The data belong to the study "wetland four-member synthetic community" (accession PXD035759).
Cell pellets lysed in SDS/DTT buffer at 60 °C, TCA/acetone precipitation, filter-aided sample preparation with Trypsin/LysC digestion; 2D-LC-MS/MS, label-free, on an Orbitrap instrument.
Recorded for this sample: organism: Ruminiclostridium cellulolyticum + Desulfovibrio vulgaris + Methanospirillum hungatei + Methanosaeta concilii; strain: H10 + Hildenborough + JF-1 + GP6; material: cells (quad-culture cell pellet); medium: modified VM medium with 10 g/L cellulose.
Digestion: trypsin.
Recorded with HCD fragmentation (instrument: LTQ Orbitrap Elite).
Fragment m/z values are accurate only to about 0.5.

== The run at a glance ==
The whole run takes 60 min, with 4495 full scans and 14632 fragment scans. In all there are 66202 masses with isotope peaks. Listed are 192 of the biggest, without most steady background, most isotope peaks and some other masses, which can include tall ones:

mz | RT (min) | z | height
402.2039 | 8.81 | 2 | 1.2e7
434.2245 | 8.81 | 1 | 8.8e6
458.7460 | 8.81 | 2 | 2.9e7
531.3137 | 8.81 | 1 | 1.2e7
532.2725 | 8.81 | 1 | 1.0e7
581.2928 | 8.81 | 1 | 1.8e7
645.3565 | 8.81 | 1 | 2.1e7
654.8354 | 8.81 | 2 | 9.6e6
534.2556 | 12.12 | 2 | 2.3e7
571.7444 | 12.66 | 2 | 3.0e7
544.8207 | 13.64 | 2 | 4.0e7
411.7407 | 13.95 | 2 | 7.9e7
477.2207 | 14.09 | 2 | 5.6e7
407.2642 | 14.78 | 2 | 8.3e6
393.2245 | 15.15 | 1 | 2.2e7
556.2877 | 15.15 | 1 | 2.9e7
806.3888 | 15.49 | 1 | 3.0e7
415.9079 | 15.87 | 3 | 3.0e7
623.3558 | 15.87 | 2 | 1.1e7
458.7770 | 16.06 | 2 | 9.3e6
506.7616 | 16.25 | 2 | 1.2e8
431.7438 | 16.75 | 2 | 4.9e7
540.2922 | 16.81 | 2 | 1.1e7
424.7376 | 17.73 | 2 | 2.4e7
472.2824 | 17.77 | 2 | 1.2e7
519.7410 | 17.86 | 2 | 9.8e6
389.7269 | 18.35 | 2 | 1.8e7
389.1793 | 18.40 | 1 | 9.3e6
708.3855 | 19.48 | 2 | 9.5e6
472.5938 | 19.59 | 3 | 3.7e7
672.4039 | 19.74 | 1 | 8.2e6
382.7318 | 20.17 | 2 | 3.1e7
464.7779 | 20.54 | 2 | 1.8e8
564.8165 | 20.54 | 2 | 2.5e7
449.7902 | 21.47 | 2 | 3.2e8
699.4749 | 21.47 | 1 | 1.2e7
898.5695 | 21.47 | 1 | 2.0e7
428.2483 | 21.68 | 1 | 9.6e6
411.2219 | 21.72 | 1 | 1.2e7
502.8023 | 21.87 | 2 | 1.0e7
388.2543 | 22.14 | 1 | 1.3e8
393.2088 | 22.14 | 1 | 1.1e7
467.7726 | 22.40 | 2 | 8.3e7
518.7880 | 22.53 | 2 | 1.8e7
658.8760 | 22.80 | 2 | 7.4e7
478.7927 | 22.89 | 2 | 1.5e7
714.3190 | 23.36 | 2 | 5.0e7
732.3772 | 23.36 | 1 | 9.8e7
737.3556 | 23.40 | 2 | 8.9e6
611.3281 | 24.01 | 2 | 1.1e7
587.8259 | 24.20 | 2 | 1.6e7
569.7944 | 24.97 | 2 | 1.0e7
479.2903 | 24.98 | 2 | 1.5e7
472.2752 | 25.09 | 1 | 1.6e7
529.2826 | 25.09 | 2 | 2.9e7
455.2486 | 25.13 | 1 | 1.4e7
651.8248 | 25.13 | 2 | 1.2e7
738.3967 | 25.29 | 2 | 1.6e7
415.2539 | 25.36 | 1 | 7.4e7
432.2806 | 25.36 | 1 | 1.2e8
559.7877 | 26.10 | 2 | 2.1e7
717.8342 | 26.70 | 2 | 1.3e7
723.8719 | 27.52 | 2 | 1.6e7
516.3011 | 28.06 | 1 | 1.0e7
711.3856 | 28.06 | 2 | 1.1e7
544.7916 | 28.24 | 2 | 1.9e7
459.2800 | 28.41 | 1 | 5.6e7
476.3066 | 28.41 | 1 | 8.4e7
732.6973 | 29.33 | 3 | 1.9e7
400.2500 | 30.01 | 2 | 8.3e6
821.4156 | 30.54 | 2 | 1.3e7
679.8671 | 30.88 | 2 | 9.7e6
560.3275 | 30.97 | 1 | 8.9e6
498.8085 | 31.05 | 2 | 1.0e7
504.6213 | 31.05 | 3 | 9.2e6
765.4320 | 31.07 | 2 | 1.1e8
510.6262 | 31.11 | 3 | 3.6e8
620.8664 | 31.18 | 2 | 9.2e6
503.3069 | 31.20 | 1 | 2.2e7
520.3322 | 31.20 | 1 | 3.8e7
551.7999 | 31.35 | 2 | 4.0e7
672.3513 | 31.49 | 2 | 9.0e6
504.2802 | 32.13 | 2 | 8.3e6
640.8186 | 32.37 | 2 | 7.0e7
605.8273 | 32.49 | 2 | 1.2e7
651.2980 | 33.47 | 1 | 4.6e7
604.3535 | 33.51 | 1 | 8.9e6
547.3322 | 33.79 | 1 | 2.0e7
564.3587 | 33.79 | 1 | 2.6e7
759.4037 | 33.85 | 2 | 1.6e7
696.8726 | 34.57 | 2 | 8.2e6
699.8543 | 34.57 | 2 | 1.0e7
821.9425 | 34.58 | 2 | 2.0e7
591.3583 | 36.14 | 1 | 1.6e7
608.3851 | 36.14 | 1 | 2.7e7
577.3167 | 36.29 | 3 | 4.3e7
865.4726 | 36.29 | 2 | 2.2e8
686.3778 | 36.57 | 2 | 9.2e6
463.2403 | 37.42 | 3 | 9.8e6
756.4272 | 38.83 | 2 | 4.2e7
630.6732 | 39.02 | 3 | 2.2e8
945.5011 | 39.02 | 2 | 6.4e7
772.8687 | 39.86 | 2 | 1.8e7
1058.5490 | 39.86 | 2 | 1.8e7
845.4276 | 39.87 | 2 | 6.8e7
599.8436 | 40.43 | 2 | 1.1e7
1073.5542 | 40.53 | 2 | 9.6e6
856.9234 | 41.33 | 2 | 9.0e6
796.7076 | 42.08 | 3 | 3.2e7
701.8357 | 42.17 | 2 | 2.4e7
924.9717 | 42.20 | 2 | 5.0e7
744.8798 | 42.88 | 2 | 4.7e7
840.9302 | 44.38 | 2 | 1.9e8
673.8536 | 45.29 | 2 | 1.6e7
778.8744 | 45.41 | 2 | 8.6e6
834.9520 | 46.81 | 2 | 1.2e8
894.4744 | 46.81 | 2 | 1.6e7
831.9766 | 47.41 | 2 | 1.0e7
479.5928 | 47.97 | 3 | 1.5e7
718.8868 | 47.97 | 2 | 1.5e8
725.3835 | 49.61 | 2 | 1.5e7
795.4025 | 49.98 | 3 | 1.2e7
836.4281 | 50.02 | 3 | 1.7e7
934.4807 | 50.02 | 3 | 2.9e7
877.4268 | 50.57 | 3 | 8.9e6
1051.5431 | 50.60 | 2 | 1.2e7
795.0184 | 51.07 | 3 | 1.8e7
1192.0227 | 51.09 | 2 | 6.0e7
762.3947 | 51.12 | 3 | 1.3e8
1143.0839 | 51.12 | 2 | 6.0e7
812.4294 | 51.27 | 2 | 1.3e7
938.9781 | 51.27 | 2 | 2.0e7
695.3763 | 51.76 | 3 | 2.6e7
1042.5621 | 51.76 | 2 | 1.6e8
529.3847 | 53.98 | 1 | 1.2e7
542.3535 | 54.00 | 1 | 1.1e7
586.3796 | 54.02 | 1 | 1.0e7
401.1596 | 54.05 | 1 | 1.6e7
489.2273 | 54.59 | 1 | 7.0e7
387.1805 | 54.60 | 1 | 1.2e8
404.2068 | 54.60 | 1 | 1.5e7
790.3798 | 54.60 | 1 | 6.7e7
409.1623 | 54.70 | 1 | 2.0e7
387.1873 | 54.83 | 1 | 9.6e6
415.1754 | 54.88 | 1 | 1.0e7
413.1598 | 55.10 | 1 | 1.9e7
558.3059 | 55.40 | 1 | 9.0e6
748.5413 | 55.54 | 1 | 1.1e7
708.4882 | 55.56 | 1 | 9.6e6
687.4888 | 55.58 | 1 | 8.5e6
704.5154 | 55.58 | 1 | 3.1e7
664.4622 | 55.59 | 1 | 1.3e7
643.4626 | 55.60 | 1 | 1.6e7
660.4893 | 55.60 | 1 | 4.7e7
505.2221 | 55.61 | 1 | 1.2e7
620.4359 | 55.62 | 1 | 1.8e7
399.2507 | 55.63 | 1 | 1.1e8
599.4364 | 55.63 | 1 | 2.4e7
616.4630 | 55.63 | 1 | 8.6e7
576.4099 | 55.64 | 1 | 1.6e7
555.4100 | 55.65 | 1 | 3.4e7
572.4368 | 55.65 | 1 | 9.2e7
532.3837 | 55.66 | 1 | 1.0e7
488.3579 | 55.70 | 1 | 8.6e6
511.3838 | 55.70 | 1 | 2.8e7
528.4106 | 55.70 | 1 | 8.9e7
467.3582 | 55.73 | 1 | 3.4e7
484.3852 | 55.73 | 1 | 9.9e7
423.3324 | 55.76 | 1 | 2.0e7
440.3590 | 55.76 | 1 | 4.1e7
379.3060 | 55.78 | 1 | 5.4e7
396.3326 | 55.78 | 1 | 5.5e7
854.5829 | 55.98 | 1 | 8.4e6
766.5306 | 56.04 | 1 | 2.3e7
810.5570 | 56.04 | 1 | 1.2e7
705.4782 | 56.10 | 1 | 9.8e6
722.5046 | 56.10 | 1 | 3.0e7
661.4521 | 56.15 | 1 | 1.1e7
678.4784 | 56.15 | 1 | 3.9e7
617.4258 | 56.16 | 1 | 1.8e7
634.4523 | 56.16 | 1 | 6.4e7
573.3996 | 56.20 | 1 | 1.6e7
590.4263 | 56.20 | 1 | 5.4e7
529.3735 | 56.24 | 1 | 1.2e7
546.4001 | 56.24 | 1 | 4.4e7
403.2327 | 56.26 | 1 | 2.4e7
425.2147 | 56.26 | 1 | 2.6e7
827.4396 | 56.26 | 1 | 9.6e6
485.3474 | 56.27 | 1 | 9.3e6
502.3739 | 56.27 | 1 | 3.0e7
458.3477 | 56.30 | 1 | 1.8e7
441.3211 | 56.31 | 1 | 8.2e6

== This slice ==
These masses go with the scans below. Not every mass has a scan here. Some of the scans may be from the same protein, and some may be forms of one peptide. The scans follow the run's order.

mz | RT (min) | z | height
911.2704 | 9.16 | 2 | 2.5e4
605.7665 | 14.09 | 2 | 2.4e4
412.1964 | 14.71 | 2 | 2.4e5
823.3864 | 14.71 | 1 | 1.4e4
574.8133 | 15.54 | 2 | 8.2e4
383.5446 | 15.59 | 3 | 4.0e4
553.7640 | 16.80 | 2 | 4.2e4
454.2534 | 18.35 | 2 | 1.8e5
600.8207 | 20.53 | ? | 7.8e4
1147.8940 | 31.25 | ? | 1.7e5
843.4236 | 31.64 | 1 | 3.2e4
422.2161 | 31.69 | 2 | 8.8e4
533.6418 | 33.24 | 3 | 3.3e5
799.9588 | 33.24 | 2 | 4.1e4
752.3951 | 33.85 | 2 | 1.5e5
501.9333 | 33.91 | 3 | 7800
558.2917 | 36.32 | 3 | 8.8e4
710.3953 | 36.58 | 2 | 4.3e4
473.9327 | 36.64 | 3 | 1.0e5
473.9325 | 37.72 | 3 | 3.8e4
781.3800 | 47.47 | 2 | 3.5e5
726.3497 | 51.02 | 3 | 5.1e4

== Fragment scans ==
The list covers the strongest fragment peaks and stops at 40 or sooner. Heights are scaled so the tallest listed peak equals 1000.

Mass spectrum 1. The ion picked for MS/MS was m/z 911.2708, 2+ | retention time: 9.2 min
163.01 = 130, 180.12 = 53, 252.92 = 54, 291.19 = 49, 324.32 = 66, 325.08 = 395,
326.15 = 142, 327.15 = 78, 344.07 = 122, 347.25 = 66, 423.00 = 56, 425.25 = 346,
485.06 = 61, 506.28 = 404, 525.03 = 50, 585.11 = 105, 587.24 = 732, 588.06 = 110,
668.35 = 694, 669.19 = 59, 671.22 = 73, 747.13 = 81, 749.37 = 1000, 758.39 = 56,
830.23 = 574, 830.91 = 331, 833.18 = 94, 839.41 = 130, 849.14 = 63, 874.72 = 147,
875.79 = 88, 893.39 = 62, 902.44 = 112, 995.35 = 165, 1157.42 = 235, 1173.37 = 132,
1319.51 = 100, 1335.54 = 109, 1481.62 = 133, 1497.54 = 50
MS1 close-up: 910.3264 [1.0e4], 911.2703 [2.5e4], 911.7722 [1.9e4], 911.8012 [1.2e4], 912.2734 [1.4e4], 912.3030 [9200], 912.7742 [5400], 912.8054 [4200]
Peak identities: none
Best match: none found

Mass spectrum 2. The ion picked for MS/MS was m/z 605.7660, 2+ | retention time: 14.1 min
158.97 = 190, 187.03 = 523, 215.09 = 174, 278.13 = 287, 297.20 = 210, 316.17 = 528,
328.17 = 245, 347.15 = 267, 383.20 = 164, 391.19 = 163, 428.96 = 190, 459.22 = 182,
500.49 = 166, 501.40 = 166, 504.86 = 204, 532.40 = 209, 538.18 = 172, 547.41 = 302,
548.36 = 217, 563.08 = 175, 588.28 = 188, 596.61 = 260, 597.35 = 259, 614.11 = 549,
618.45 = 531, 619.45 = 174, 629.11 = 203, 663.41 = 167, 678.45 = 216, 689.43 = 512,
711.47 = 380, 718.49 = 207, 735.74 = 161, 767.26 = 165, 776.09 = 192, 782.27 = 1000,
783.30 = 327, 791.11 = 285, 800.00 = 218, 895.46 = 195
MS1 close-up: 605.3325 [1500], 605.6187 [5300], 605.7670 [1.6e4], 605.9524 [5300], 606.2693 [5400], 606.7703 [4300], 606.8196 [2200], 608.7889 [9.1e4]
Peak identities: y6 711.47 | y7 +A 782.27 | y8 +L 895.46 | b2 +AD 187.03 | b3 +E 316.17 | b6 +LAN 614.11 | a2 158.97 | y7 M+1 783.30
Best match: ADELANSEM[+15.9949]SK (0.99)
Source protein: Nucleoid-associated protein Ccel_0243 (Ccel_0243, B8I550)

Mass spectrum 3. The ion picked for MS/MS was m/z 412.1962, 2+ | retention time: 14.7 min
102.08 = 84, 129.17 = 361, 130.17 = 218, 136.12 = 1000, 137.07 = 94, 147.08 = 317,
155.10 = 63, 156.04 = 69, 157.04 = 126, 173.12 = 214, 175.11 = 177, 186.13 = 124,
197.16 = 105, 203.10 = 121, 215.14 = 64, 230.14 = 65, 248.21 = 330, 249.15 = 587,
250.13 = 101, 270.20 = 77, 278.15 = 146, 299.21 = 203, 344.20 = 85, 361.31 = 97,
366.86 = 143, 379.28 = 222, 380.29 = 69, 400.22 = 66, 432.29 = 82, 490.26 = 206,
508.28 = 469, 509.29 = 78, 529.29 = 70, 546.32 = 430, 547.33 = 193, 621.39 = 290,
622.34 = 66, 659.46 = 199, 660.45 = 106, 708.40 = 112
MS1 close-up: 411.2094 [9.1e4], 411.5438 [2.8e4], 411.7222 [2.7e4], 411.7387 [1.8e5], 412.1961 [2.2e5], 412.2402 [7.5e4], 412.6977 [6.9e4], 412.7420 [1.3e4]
Peak identities: y1 +K 147.08 | y2 +M 278.15 | y3 +T 379.28 | y4 +E 508.28 | y5 +I 621.39 | y6 +S 708.40 | b2 +DS 203.10 | b5 +IET 546.32 | y1-H2O 129.17 | y3-H2O 361.31 | y4-H2O 490.26 | b3-NH3 299.21 | b5-NH3 529.29 | a2 175.11 | y3 M+1 380.29 | y4 M+1 509.29 | b5 M+1 547.33 | y5 M+1 622.34
Best match: DSIETMK (0.98)
Source protein: Ribosome-recycling factor (frr, B8I6D5)

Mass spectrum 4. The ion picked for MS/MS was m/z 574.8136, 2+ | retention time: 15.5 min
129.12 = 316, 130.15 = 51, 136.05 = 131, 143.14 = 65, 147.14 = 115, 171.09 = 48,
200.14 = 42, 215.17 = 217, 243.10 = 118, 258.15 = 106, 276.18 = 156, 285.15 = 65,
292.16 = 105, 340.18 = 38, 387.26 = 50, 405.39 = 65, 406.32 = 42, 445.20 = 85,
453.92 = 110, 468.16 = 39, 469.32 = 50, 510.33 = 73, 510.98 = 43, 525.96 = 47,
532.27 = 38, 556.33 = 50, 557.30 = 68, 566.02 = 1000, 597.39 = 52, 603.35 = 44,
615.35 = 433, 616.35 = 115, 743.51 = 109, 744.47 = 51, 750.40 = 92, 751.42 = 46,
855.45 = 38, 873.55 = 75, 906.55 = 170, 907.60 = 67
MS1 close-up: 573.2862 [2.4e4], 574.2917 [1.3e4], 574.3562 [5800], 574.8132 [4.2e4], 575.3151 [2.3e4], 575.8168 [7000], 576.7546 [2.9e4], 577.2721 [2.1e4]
Peak identities: y1 +K 147.14 | y2 +E 276.18 | y5 +PIE 615.35 | y6 +K 743.51 | y7 +Y 906.55 | y7++ 453.92 | y8++ +L 510.33 | b2 +EL 243.10 | b6 744.47 | b7 +E 873.55 | y1-H2O 129.12 | y2-H2O 258.15 | y3-H2O 387.26 | y5-H2O 597.39 | b7-H2O 855.45 | a2 215.17 | a5 603.35 | prec-H2O++ 566.02 | immonium Y 136.05 | y5 M+1 616.35 | y7 M+1 907.60
Best match: ELYKPIEEK (0.99)
Source protein: Ribosome-recycling factor (frr, B8I6D5)

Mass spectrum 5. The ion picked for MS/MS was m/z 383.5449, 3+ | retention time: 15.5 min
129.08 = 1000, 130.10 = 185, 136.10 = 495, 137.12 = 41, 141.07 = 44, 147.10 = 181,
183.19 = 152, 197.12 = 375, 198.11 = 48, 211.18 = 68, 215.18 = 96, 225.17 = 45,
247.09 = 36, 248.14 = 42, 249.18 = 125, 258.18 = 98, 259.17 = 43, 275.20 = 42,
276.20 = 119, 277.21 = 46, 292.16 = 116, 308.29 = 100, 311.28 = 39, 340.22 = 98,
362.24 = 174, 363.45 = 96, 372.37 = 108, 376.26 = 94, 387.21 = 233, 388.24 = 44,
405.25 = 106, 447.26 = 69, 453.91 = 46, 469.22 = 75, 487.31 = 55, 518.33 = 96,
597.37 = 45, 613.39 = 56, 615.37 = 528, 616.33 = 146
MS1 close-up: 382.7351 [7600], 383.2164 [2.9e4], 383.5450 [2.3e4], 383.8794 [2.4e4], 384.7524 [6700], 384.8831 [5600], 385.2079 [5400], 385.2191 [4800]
The same neutral mass as scan 4, in a different charge state and at about the same time. Shared peaks include scan 4's y1, y2, y5 and y7++.
Peak identities: y1 +K 147.10 | y2 +E 276.20 | y3 +E 405.25 | y4 +I 518.33 | y5 +P 615.37 | y5++ 308.29 | y6++ +K 372.37 | y7++ +Y 453.91 | y1-H2O 129.08 | y2-H2O 258.18 | y3-H2O 387.21 | y5-H2O 597.37 | b2-H2O 225.17 | b5-H2O 613.39 | a2 215.18 | immonium Y 136.10 | y5 M+1 616.33
Best match: ELYKPIEEK (0.99)
Source protein: Ribosome-recycling factor (frr, B8I6D5)

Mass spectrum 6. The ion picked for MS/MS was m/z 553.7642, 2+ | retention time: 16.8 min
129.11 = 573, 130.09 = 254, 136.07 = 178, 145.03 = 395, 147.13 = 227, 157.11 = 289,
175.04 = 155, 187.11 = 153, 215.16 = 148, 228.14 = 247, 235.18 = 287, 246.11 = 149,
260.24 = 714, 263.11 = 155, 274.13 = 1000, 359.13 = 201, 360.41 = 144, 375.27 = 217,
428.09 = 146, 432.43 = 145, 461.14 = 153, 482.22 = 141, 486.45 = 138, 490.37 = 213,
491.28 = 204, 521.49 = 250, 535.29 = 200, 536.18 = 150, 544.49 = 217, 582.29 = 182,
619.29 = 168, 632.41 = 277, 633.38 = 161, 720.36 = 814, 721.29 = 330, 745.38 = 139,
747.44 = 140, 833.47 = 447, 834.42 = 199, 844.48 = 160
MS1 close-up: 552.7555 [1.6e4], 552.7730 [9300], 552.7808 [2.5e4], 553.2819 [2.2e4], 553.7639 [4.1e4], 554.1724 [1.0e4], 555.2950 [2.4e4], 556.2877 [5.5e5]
Peak identities: y1 +K 147.13 | y2 +L 260.24 | y3 +D 375.27 | y4 +D 490.37 | y5 +E 619.29 | y6 +T 720.36 | y7 +I 833.47 | b2 +SG 145.03 | b3 +E 274.13 | y1-H2O 129.11 | a3 246.11 | a4 359.13 | y6 M+1 721.29 | y7 M+1 834.42
Best match: SGEITEDDLK (0.99)
Source protein: Ribosome-recycling factor (frr, B8I6D5)

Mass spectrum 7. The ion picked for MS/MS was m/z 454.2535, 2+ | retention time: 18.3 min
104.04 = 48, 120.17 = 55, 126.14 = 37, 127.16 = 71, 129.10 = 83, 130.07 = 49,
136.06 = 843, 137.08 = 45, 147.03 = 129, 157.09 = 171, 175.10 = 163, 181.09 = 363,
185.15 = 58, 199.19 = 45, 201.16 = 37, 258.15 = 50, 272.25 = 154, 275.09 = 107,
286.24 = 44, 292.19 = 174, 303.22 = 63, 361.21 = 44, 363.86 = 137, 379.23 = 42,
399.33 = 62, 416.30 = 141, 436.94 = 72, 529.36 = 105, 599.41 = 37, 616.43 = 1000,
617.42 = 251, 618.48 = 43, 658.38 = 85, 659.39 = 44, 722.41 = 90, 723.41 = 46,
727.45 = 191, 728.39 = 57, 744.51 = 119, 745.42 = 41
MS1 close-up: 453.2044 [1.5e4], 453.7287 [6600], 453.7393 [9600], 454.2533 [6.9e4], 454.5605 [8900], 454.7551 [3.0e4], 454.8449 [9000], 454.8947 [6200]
Peak identities: y1 +R 175.10 | y2 +Q 303.22 | y3 +L 416.30 | y4 +I 529.36 | y5 +S 616.43 | y6 +Q 744.51 | b2 +YQ 292.19 | b3 +S 379.23 | y1-H2O 157.09 | y2-NH3 286.24 | y3-NH3 399.33 | y5-NH3 599.41 | y6-NH3 727.45 | y6-H2O++ 363.86 | b2-NH3 275.09 | b3-H2O 361.21 | y5 M+1 617.42 | y6-NH3 M+1 728.39 | y6 M+1 745.42
Best match: YQSILQR (0.99)
Source protein: GAF domain-containing protein (Ccel_0029, B8I3U0)

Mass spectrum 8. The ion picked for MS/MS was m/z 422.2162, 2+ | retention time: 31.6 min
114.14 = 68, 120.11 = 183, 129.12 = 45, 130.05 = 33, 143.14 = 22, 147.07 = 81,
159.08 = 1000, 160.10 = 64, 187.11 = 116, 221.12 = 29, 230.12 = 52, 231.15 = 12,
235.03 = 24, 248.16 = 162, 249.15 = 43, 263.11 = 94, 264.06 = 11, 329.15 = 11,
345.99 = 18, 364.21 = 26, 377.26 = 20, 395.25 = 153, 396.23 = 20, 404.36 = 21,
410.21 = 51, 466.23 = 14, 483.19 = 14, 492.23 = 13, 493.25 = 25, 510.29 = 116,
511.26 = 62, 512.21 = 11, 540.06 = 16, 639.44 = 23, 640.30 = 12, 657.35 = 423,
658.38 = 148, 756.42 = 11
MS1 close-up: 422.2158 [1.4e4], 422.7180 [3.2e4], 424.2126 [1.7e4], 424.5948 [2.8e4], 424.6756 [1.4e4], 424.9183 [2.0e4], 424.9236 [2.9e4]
Peak identities: y1 +K 147.07 | y2 +T 248.16 | y3 +F 395.25 | y4 +D 510.29 | y5 +F 657.35 | b2 +SV 187.11 | y1-H2O 129.12 | y2-H2O 230.12 | y4-NH3 493.25 | y5-H2O 639.44 | a2 159.08 | immonium F 120.11 | y3 M+1 396.23 | y5 M+1 658.38
Best match: SVFDFTK (0.99)
Source protein: serine-type D-Ala-D-Ala carboxypeptidase (Ccel_1370, B8I1C6)

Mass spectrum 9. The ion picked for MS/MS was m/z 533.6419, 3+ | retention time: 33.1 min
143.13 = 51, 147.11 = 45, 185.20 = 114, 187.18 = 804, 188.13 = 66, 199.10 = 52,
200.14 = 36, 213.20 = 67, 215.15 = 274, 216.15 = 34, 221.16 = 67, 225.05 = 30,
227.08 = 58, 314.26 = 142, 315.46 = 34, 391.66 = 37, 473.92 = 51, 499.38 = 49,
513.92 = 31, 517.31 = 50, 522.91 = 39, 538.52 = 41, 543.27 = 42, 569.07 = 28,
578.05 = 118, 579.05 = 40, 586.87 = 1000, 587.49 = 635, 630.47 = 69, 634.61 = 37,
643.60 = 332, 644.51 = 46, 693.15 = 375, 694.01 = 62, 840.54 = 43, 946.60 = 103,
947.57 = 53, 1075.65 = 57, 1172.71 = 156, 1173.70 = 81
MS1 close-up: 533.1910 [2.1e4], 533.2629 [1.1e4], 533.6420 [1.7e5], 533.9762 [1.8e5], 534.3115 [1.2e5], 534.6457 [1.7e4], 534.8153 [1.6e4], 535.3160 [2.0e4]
Peak identities: y1 +K 147.11 | y4 +RTL 517.31 | y5 +I 630.47 | y8 +SND 946.60 | y8++ 473.92 | y9 +E 1075.65 | y9++ 538.52 | y10 +P 1172.71 | y10++ 586.87 | y11++ +L 643.60 | y12++ +V 693.15 | b2 +TI 215.15 | b3 +V 314.26 | y4-H2O 499.38 | y10-H2O++ 578.05 | a2 187.18 | y8 M+1 947.57 | y10 M+1 1173.70
Best match: TIVLPESNDIRTLK (0.99)
Source protein: Phosphate acetyltransferase (Ccel_2137, B8I448)

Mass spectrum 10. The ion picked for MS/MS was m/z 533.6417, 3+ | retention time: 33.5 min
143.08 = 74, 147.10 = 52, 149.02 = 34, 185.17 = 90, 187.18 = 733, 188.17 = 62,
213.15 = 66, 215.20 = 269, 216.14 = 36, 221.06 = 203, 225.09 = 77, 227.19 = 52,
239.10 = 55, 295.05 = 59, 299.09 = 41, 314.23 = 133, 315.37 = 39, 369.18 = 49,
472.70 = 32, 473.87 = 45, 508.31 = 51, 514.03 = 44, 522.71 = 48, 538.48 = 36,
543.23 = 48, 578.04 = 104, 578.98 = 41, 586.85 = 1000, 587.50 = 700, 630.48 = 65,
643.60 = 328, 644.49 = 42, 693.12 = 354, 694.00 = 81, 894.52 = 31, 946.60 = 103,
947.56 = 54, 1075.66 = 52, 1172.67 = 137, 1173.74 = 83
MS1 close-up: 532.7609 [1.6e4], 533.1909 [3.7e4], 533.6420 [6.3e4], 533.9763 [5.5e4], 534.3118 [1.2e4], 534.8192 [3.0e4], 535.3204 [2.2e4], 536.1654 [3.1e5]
Same precursor as scan 9 and at about the same time. Shared peaks include that scan's y8, y8++, y9, y9++, y10, y10++, y11++ and y12++.
Peak identities: y1 +K 147.10 | y5 630.48 | y8 +SND 946.60 | y8++ 473.87 | y9 +E 1075.66 | y9++ 538.48 | y10 +P 1172.67 | y10++ 586.85 | y11++ +L 643.60 | y12++ +V 693.12 | b2 +TI 215.20 | b3 +V 314.23 | y10-H2O++ 578.04 | a2 187.18 | y8 M+1 947.56 | y10 M+1 1173.74
Best match: TIVLPESNDIRTLK (0.99)
Source protein: Phosphate acetyltransferase (Ccel_2137, B8I448)

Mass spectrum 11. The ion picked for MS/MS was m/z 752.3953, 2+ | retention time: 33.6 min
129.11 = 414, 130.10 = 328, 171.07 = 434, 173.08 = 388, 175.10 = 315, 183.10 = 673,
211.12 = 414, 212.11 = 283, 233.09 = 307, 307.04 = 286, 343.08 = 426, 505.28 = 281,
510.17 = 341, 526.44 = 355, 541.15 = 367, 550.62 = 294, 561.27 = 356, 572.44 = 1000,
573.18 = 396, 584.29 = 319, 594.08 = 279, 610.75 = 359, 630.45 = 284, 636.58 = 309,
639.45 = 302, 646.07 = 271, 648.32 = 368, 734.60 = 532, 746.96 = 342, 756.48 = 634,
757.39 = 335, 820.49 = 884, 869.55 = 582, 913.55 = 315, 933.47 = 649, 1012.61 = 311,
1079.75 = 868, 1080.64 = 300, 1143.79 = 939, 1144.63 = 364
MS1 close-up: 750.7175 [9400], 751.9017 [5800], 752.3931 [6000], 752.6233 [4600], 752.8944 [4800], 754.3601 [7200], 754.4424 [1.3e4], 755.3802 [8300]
Peak identities: y1 +R 175.10 | y5 648.32 | y7 +GD 820.49 | y8 +I 933.47 | y10 +PI 1143.79 | y10++ 572.44 | b2 +AT 173.08 | y5-H2O 630.45 | b4-H2O 343.08 | y10 M+1 1144.63
Best match: ATSTPIIGDVNIM[+15.9949]R (0.90)
Source protein: DEAD/DEAH box helicase domain protein (Ccel_0124, B8I4F8)

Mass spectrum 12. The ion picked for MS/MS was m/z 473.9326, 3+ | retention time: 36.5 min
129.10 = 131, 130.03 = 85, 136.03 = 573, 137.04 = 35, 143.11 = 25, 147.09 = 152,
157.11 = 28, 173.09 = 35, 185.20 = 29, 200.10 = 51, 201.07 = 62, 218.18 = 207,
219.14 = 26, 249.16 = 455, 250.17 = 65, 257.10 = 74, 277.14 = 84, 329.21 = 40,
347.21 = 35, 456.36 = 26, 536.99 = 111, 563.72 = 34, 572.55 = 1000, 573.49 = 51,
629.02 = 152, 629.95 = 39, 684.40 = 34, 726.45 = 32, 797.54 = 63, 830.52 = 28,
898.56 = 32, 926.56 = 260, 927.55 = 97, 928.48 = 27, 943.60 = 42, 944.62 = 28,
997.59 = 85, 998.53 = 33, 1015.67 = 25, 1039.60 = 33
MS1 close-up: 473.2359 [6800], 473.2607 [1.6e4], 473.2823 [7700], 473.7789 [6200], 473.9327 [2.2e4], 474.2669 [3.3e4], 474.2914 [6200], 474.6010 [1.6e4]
Peak identities: y1 +K 147.09 | y2 +A 218.18 | y3 +E 347.21 | y7 830.52 | y8 +I 943.60 | y9++ +E 536.99 | y10++ +A 572.55 | y11++ +I 629.02 | b2 +YI 277.14 | y1-H2O 129.10 | y2-H2O 200.10 | y2-NH3 201.07 | y3-H2O 329.21 | y8-NH3 926.56 | a2 249.16 | immonium Y 136.03 | y8-NH3 M+1 927.55 | y8 M+1 944.62
Best match: YIAEIDRVIEAK (0.99)
Source protein: Ribosome-recycling factor (frr, B8I6D5)

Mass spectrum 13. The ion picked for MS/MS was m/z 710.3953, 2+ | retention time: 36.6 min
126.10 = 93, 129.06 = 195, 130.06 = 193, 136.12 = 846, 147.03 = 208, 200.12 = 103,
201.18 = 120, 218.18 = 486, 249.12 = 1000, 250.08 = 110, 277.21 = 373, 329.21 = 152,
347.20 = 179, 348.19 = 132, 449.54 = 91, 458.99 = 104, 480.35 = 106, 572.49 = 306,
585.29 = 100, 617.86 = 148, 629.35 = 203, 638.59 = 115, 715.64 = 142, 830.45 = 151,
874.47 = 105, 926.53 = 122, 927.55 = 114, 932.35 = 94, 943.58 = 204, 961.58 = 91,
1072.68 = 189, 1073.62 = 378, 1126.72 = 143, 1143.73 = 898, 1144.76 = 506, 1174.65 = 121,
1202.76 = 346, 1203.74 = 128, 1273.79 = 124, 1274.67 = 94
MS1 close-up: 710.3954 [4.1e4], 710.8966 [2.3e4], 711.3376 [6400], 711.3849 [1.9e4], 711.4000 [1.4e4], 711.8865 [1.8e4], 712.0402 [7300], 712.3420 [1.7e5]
Same neutral mass as scan 12, at another charge and at about the same time. The peaks in common include scan 12's b2, y1, y2, y3, y7, y8 and y10++.
Peak identities: y1 +K 147.03 | y2 +A 218.18 | y3 +E 347.20 | y6 +RVI 715.64 | y7 +D 830.45 | y8 +I 943.58 | y9 +E 1072.68 | y10 +A 1143.73 | y10++ 572.49 | b2 +YI 277.21 | b3 +A 348.19 | b9 1073.62 | b10 +E 1202.76 | b11 +A 1273.79 | y1-H2O 129.06 | y2-H2O 200.12 | y2-NH3 201.18 | y3-H2O 329.21 | y8-NH3 926.53 | y10-NH3 1126.72 | a2 249.12 | a10 1174.65 | y10 M+1 1144.76 | b10 M+1 1203.74 | b11 M+1 1274.67
Best match: YIAEIDRVIEAK (0.99)
Source protein: Ribosome-recycling factor (frr, B8I6D5)

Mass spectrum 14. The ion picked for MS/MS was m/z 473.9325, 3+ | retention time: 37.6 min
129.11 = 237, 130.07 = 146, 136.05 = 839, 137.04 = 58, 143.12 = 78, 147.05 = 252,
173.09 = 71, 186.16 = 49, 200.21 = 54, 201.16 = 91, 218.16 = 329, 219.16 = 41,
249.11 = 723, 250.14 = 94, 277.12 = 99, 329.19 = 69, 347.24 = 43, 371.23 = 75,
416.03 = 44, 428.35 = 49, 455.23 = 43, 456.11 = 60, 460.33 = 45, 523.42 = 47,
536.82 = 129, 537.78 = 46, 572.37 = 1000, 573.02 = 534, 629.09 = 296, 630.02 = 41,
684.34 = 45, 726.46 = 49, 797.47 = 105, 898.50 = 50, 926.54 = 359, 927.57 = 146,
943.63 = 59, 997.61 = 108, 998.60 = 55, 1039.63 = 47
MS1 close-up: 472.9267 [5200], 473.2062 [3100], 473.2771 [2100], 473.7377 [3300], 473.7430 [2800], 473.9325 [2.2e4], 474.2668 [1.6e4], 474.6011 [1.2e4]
Same precursor as scan 12. The peaks in common include scan 12's b2, y1, y2, y3, y8, y9++, y10++ and y11++.
Peak identities: y1 +K 147.05 | y2 +A 218.16 | y3 +E 347.24 | y4 +I 460.33 | y7++ +DRV 416.03 | y8 +I 943.63 | y9++ +E 536.82 | y10++ +A 572.37 | y11++ +I 629.09 | b2 +YI 277.12 | y1-H2O 129.11 | y2-H2O 200.21 | y2-NH3 201.16 | y3-H2O 329.19 | y8-NH3 926.54 | a2 249.11 | immonium Y 136.05 | y8-NH3 M+1 927.57
Best match: YIAEIDRVIEAK (0.99)
Source protein: Ribosome-recycling factor (frr, B8I6D5)

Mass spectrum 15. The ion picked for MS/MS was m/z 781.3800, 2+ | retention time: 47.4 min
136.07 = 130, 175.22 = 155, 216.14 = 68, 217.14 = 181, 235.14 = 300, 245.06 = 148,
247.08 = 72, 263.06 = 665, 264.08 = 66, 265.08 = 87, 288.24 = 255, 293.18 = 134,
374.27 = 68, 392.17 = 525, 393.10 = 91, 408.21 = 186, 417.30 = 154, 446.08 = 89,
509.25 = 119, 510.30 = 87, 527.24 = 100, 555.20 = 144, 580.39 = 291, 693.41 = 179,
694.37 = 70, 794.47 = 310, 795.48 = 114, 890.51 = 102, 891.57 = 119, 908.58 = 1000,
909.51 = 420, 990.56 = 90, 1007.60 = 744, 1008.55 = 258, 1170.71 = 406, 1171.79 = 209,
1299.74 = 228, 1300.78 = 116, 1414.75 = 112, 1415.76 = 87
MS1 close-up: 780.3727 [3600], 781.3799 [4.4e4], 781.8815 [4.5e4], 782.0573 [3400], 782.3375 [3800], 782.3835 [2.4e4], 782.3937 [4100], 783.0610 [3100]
Peak identities: y1 +R 175.22 | y2 +L 288.24 | y3 +E 417.30 | y4 +Y 580.39 | y5 +L 693.41 | y6 +T 794.47 | y7 +N 908.58 | y8 +V 1007.60 | y9 +Y 1170.71 | y10 +E 1299.74 | y11 +D 1414.75 | b2 +FD 263.06 | b3 +E 392.17 | b4 +Y 555.20 | y7-H2O 890.51 | y7-NH3 891.57 | y8-NH3 990.56 | b2-H2O 245.06 | b3-H2O 374.27 | a2 235.14 | a4 527.24 | immonium Y 136.07 | b3 M+1 393.10 | y5 M+1 694.37 | y6 M+1 795.48 | y7 M+1 909.51 | y8 M+1 1008.55 | y9 M+1 1171.79 | y10 M+1 1300.78 | y11 M+1 1415.76
Best match: FDEYVNTLYELR (0.99)
Source protein: Phosphate acetyltransferase (Ccel_2137, B8I448)

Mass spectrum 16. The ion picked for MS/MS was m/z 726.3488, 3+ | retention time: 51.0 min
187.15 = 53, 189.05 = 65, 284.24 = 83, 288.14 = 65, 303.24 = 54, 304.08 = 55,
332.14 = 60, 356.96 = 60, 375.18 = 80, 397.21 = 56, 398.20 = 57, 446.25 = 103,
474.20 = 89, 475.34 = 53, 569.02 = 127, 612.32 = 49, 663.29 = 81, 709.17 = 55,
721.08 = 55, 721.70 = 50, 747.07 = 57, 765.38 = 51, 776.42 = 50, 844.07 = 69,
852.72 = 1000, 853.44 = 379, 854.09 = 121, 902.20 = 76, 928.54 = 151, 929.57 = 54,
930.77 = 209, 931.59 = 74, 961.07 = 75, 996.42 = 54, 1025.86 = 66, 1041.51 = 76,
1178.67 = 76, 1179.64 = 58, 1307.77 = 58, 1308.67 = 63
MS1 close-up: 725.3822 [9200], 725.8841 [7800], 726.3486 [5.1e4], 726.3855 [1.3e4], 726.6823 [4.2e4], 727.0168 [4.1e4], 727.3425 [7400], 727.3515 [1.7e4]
Peak identities: y2 +QR 303.24 | y6 765.38 | y7 +Y 928.54 | y8 +L 1041.51 | y9 +H 1178.67 | y10 +E 1307.77 | y14++ 852.72 | y15++ +V 902.20 | y16++ +G 930.77 | b2 +AD 187.15 | b4 +MG 375.18 | b5 +V 474.20 | a5 446.25 | b11++ or y14+++ 569.02 | y7 M+1 929.57 | y9 M+1 1179.64
Best match: ADMGVPDAIEHLYFVSEQR (0.99)
Source protein: DEAD/DEAH box helicase domain protein (Ccel_0124, B8I4F8)

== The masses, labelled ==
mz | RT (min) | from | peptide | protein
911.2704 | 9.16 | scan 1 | unknown | -
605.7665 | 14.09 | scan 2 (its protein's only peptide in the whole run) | ADELANSEM[+15.9949]SK | Ccel_0243 (rests on one peptide)
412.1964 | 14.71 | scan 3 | DSIETMK | frr
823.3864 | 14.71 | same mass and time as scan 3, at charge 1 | DSIETMK | frr
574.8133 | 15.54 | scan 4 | ELYKPIEEK | frr
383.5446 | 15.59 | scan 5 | ELYKPIEEK | frr
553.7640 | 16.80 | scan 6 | SGEITEDDLK | frr
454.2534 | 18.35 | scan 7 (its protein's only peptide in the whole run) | YQSILQR | GAF domain-containing protein (B8I3U0) (rests on one peptide)
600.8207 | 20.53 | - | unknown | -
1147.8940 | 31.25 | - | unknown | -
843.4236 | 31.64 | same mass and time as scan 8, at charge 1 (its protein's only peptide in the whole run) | SVFDFTK | serine-type D-Ala-D-Ala carboxypeptidase (B8I1C6) (rests on one peptide)
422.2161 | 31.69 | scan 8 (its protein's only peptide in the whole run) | SVFDFTK | serine-type D-Ala-D-Ala carboxypeptidase (B8I1C6) (rests on one peptide)
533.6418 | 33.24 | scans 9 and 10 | TIVLPESNDIRTLK | Phosphate acetyltransferase (B8I448)
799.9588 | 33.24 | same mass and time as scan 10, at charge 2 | TIVLPESNDIRTLK | Phosphate acetyltransferase (B8I448)
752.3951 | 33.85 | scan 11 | ATSTPIIGDVNIM[+15.9949]R | DEAD/DEAH box helicase domain protein (B8I4F8)
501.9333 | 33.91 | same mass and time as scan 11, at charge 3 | ATSTPIIGDVNIM[+15.9949]R | DEAD/DEAH box helicase domain protein (B8I4F8)
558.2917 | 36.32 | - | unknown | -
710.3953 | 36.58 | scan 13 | YIAEIDRVIEAK | frr
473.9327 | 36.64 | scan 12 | YIAEIDRVIEAK | frr
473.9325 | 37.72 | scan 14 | YIAEIDRVIEAK | frr
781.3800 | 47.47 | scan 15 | FDEYVNTLYELR | Phosphate acetyltransferase (B8I448)
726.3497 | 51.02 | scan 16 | ADMGVPDAIEHLYFVSEQR | DEAD/DEAH box helicase domain protein (B8I4F8)

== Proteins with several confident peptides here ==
- Scans 3, 4, 5, 6, 12, 13 and 14: 4 peptides of Ribosome-recycling factor (frr, B8I6D5). These scans cover residues 4-12, 134-140, 145-154 and 167-178 of its 185 residues.
- Scans 9, 10 and 15: 2 peptides of Phosphate acetyltransferase (Ccel_2137, B8I448). These scans cover residues 17-30 and 75-86 of its 331 residues.
- Scans 11 and 16: 2 peptides of DEAD/DEAH box helicase domain protein (Ccel_0124, B8I4F8). These scans cover residues 102-115 and 210-228 of its 437 residues.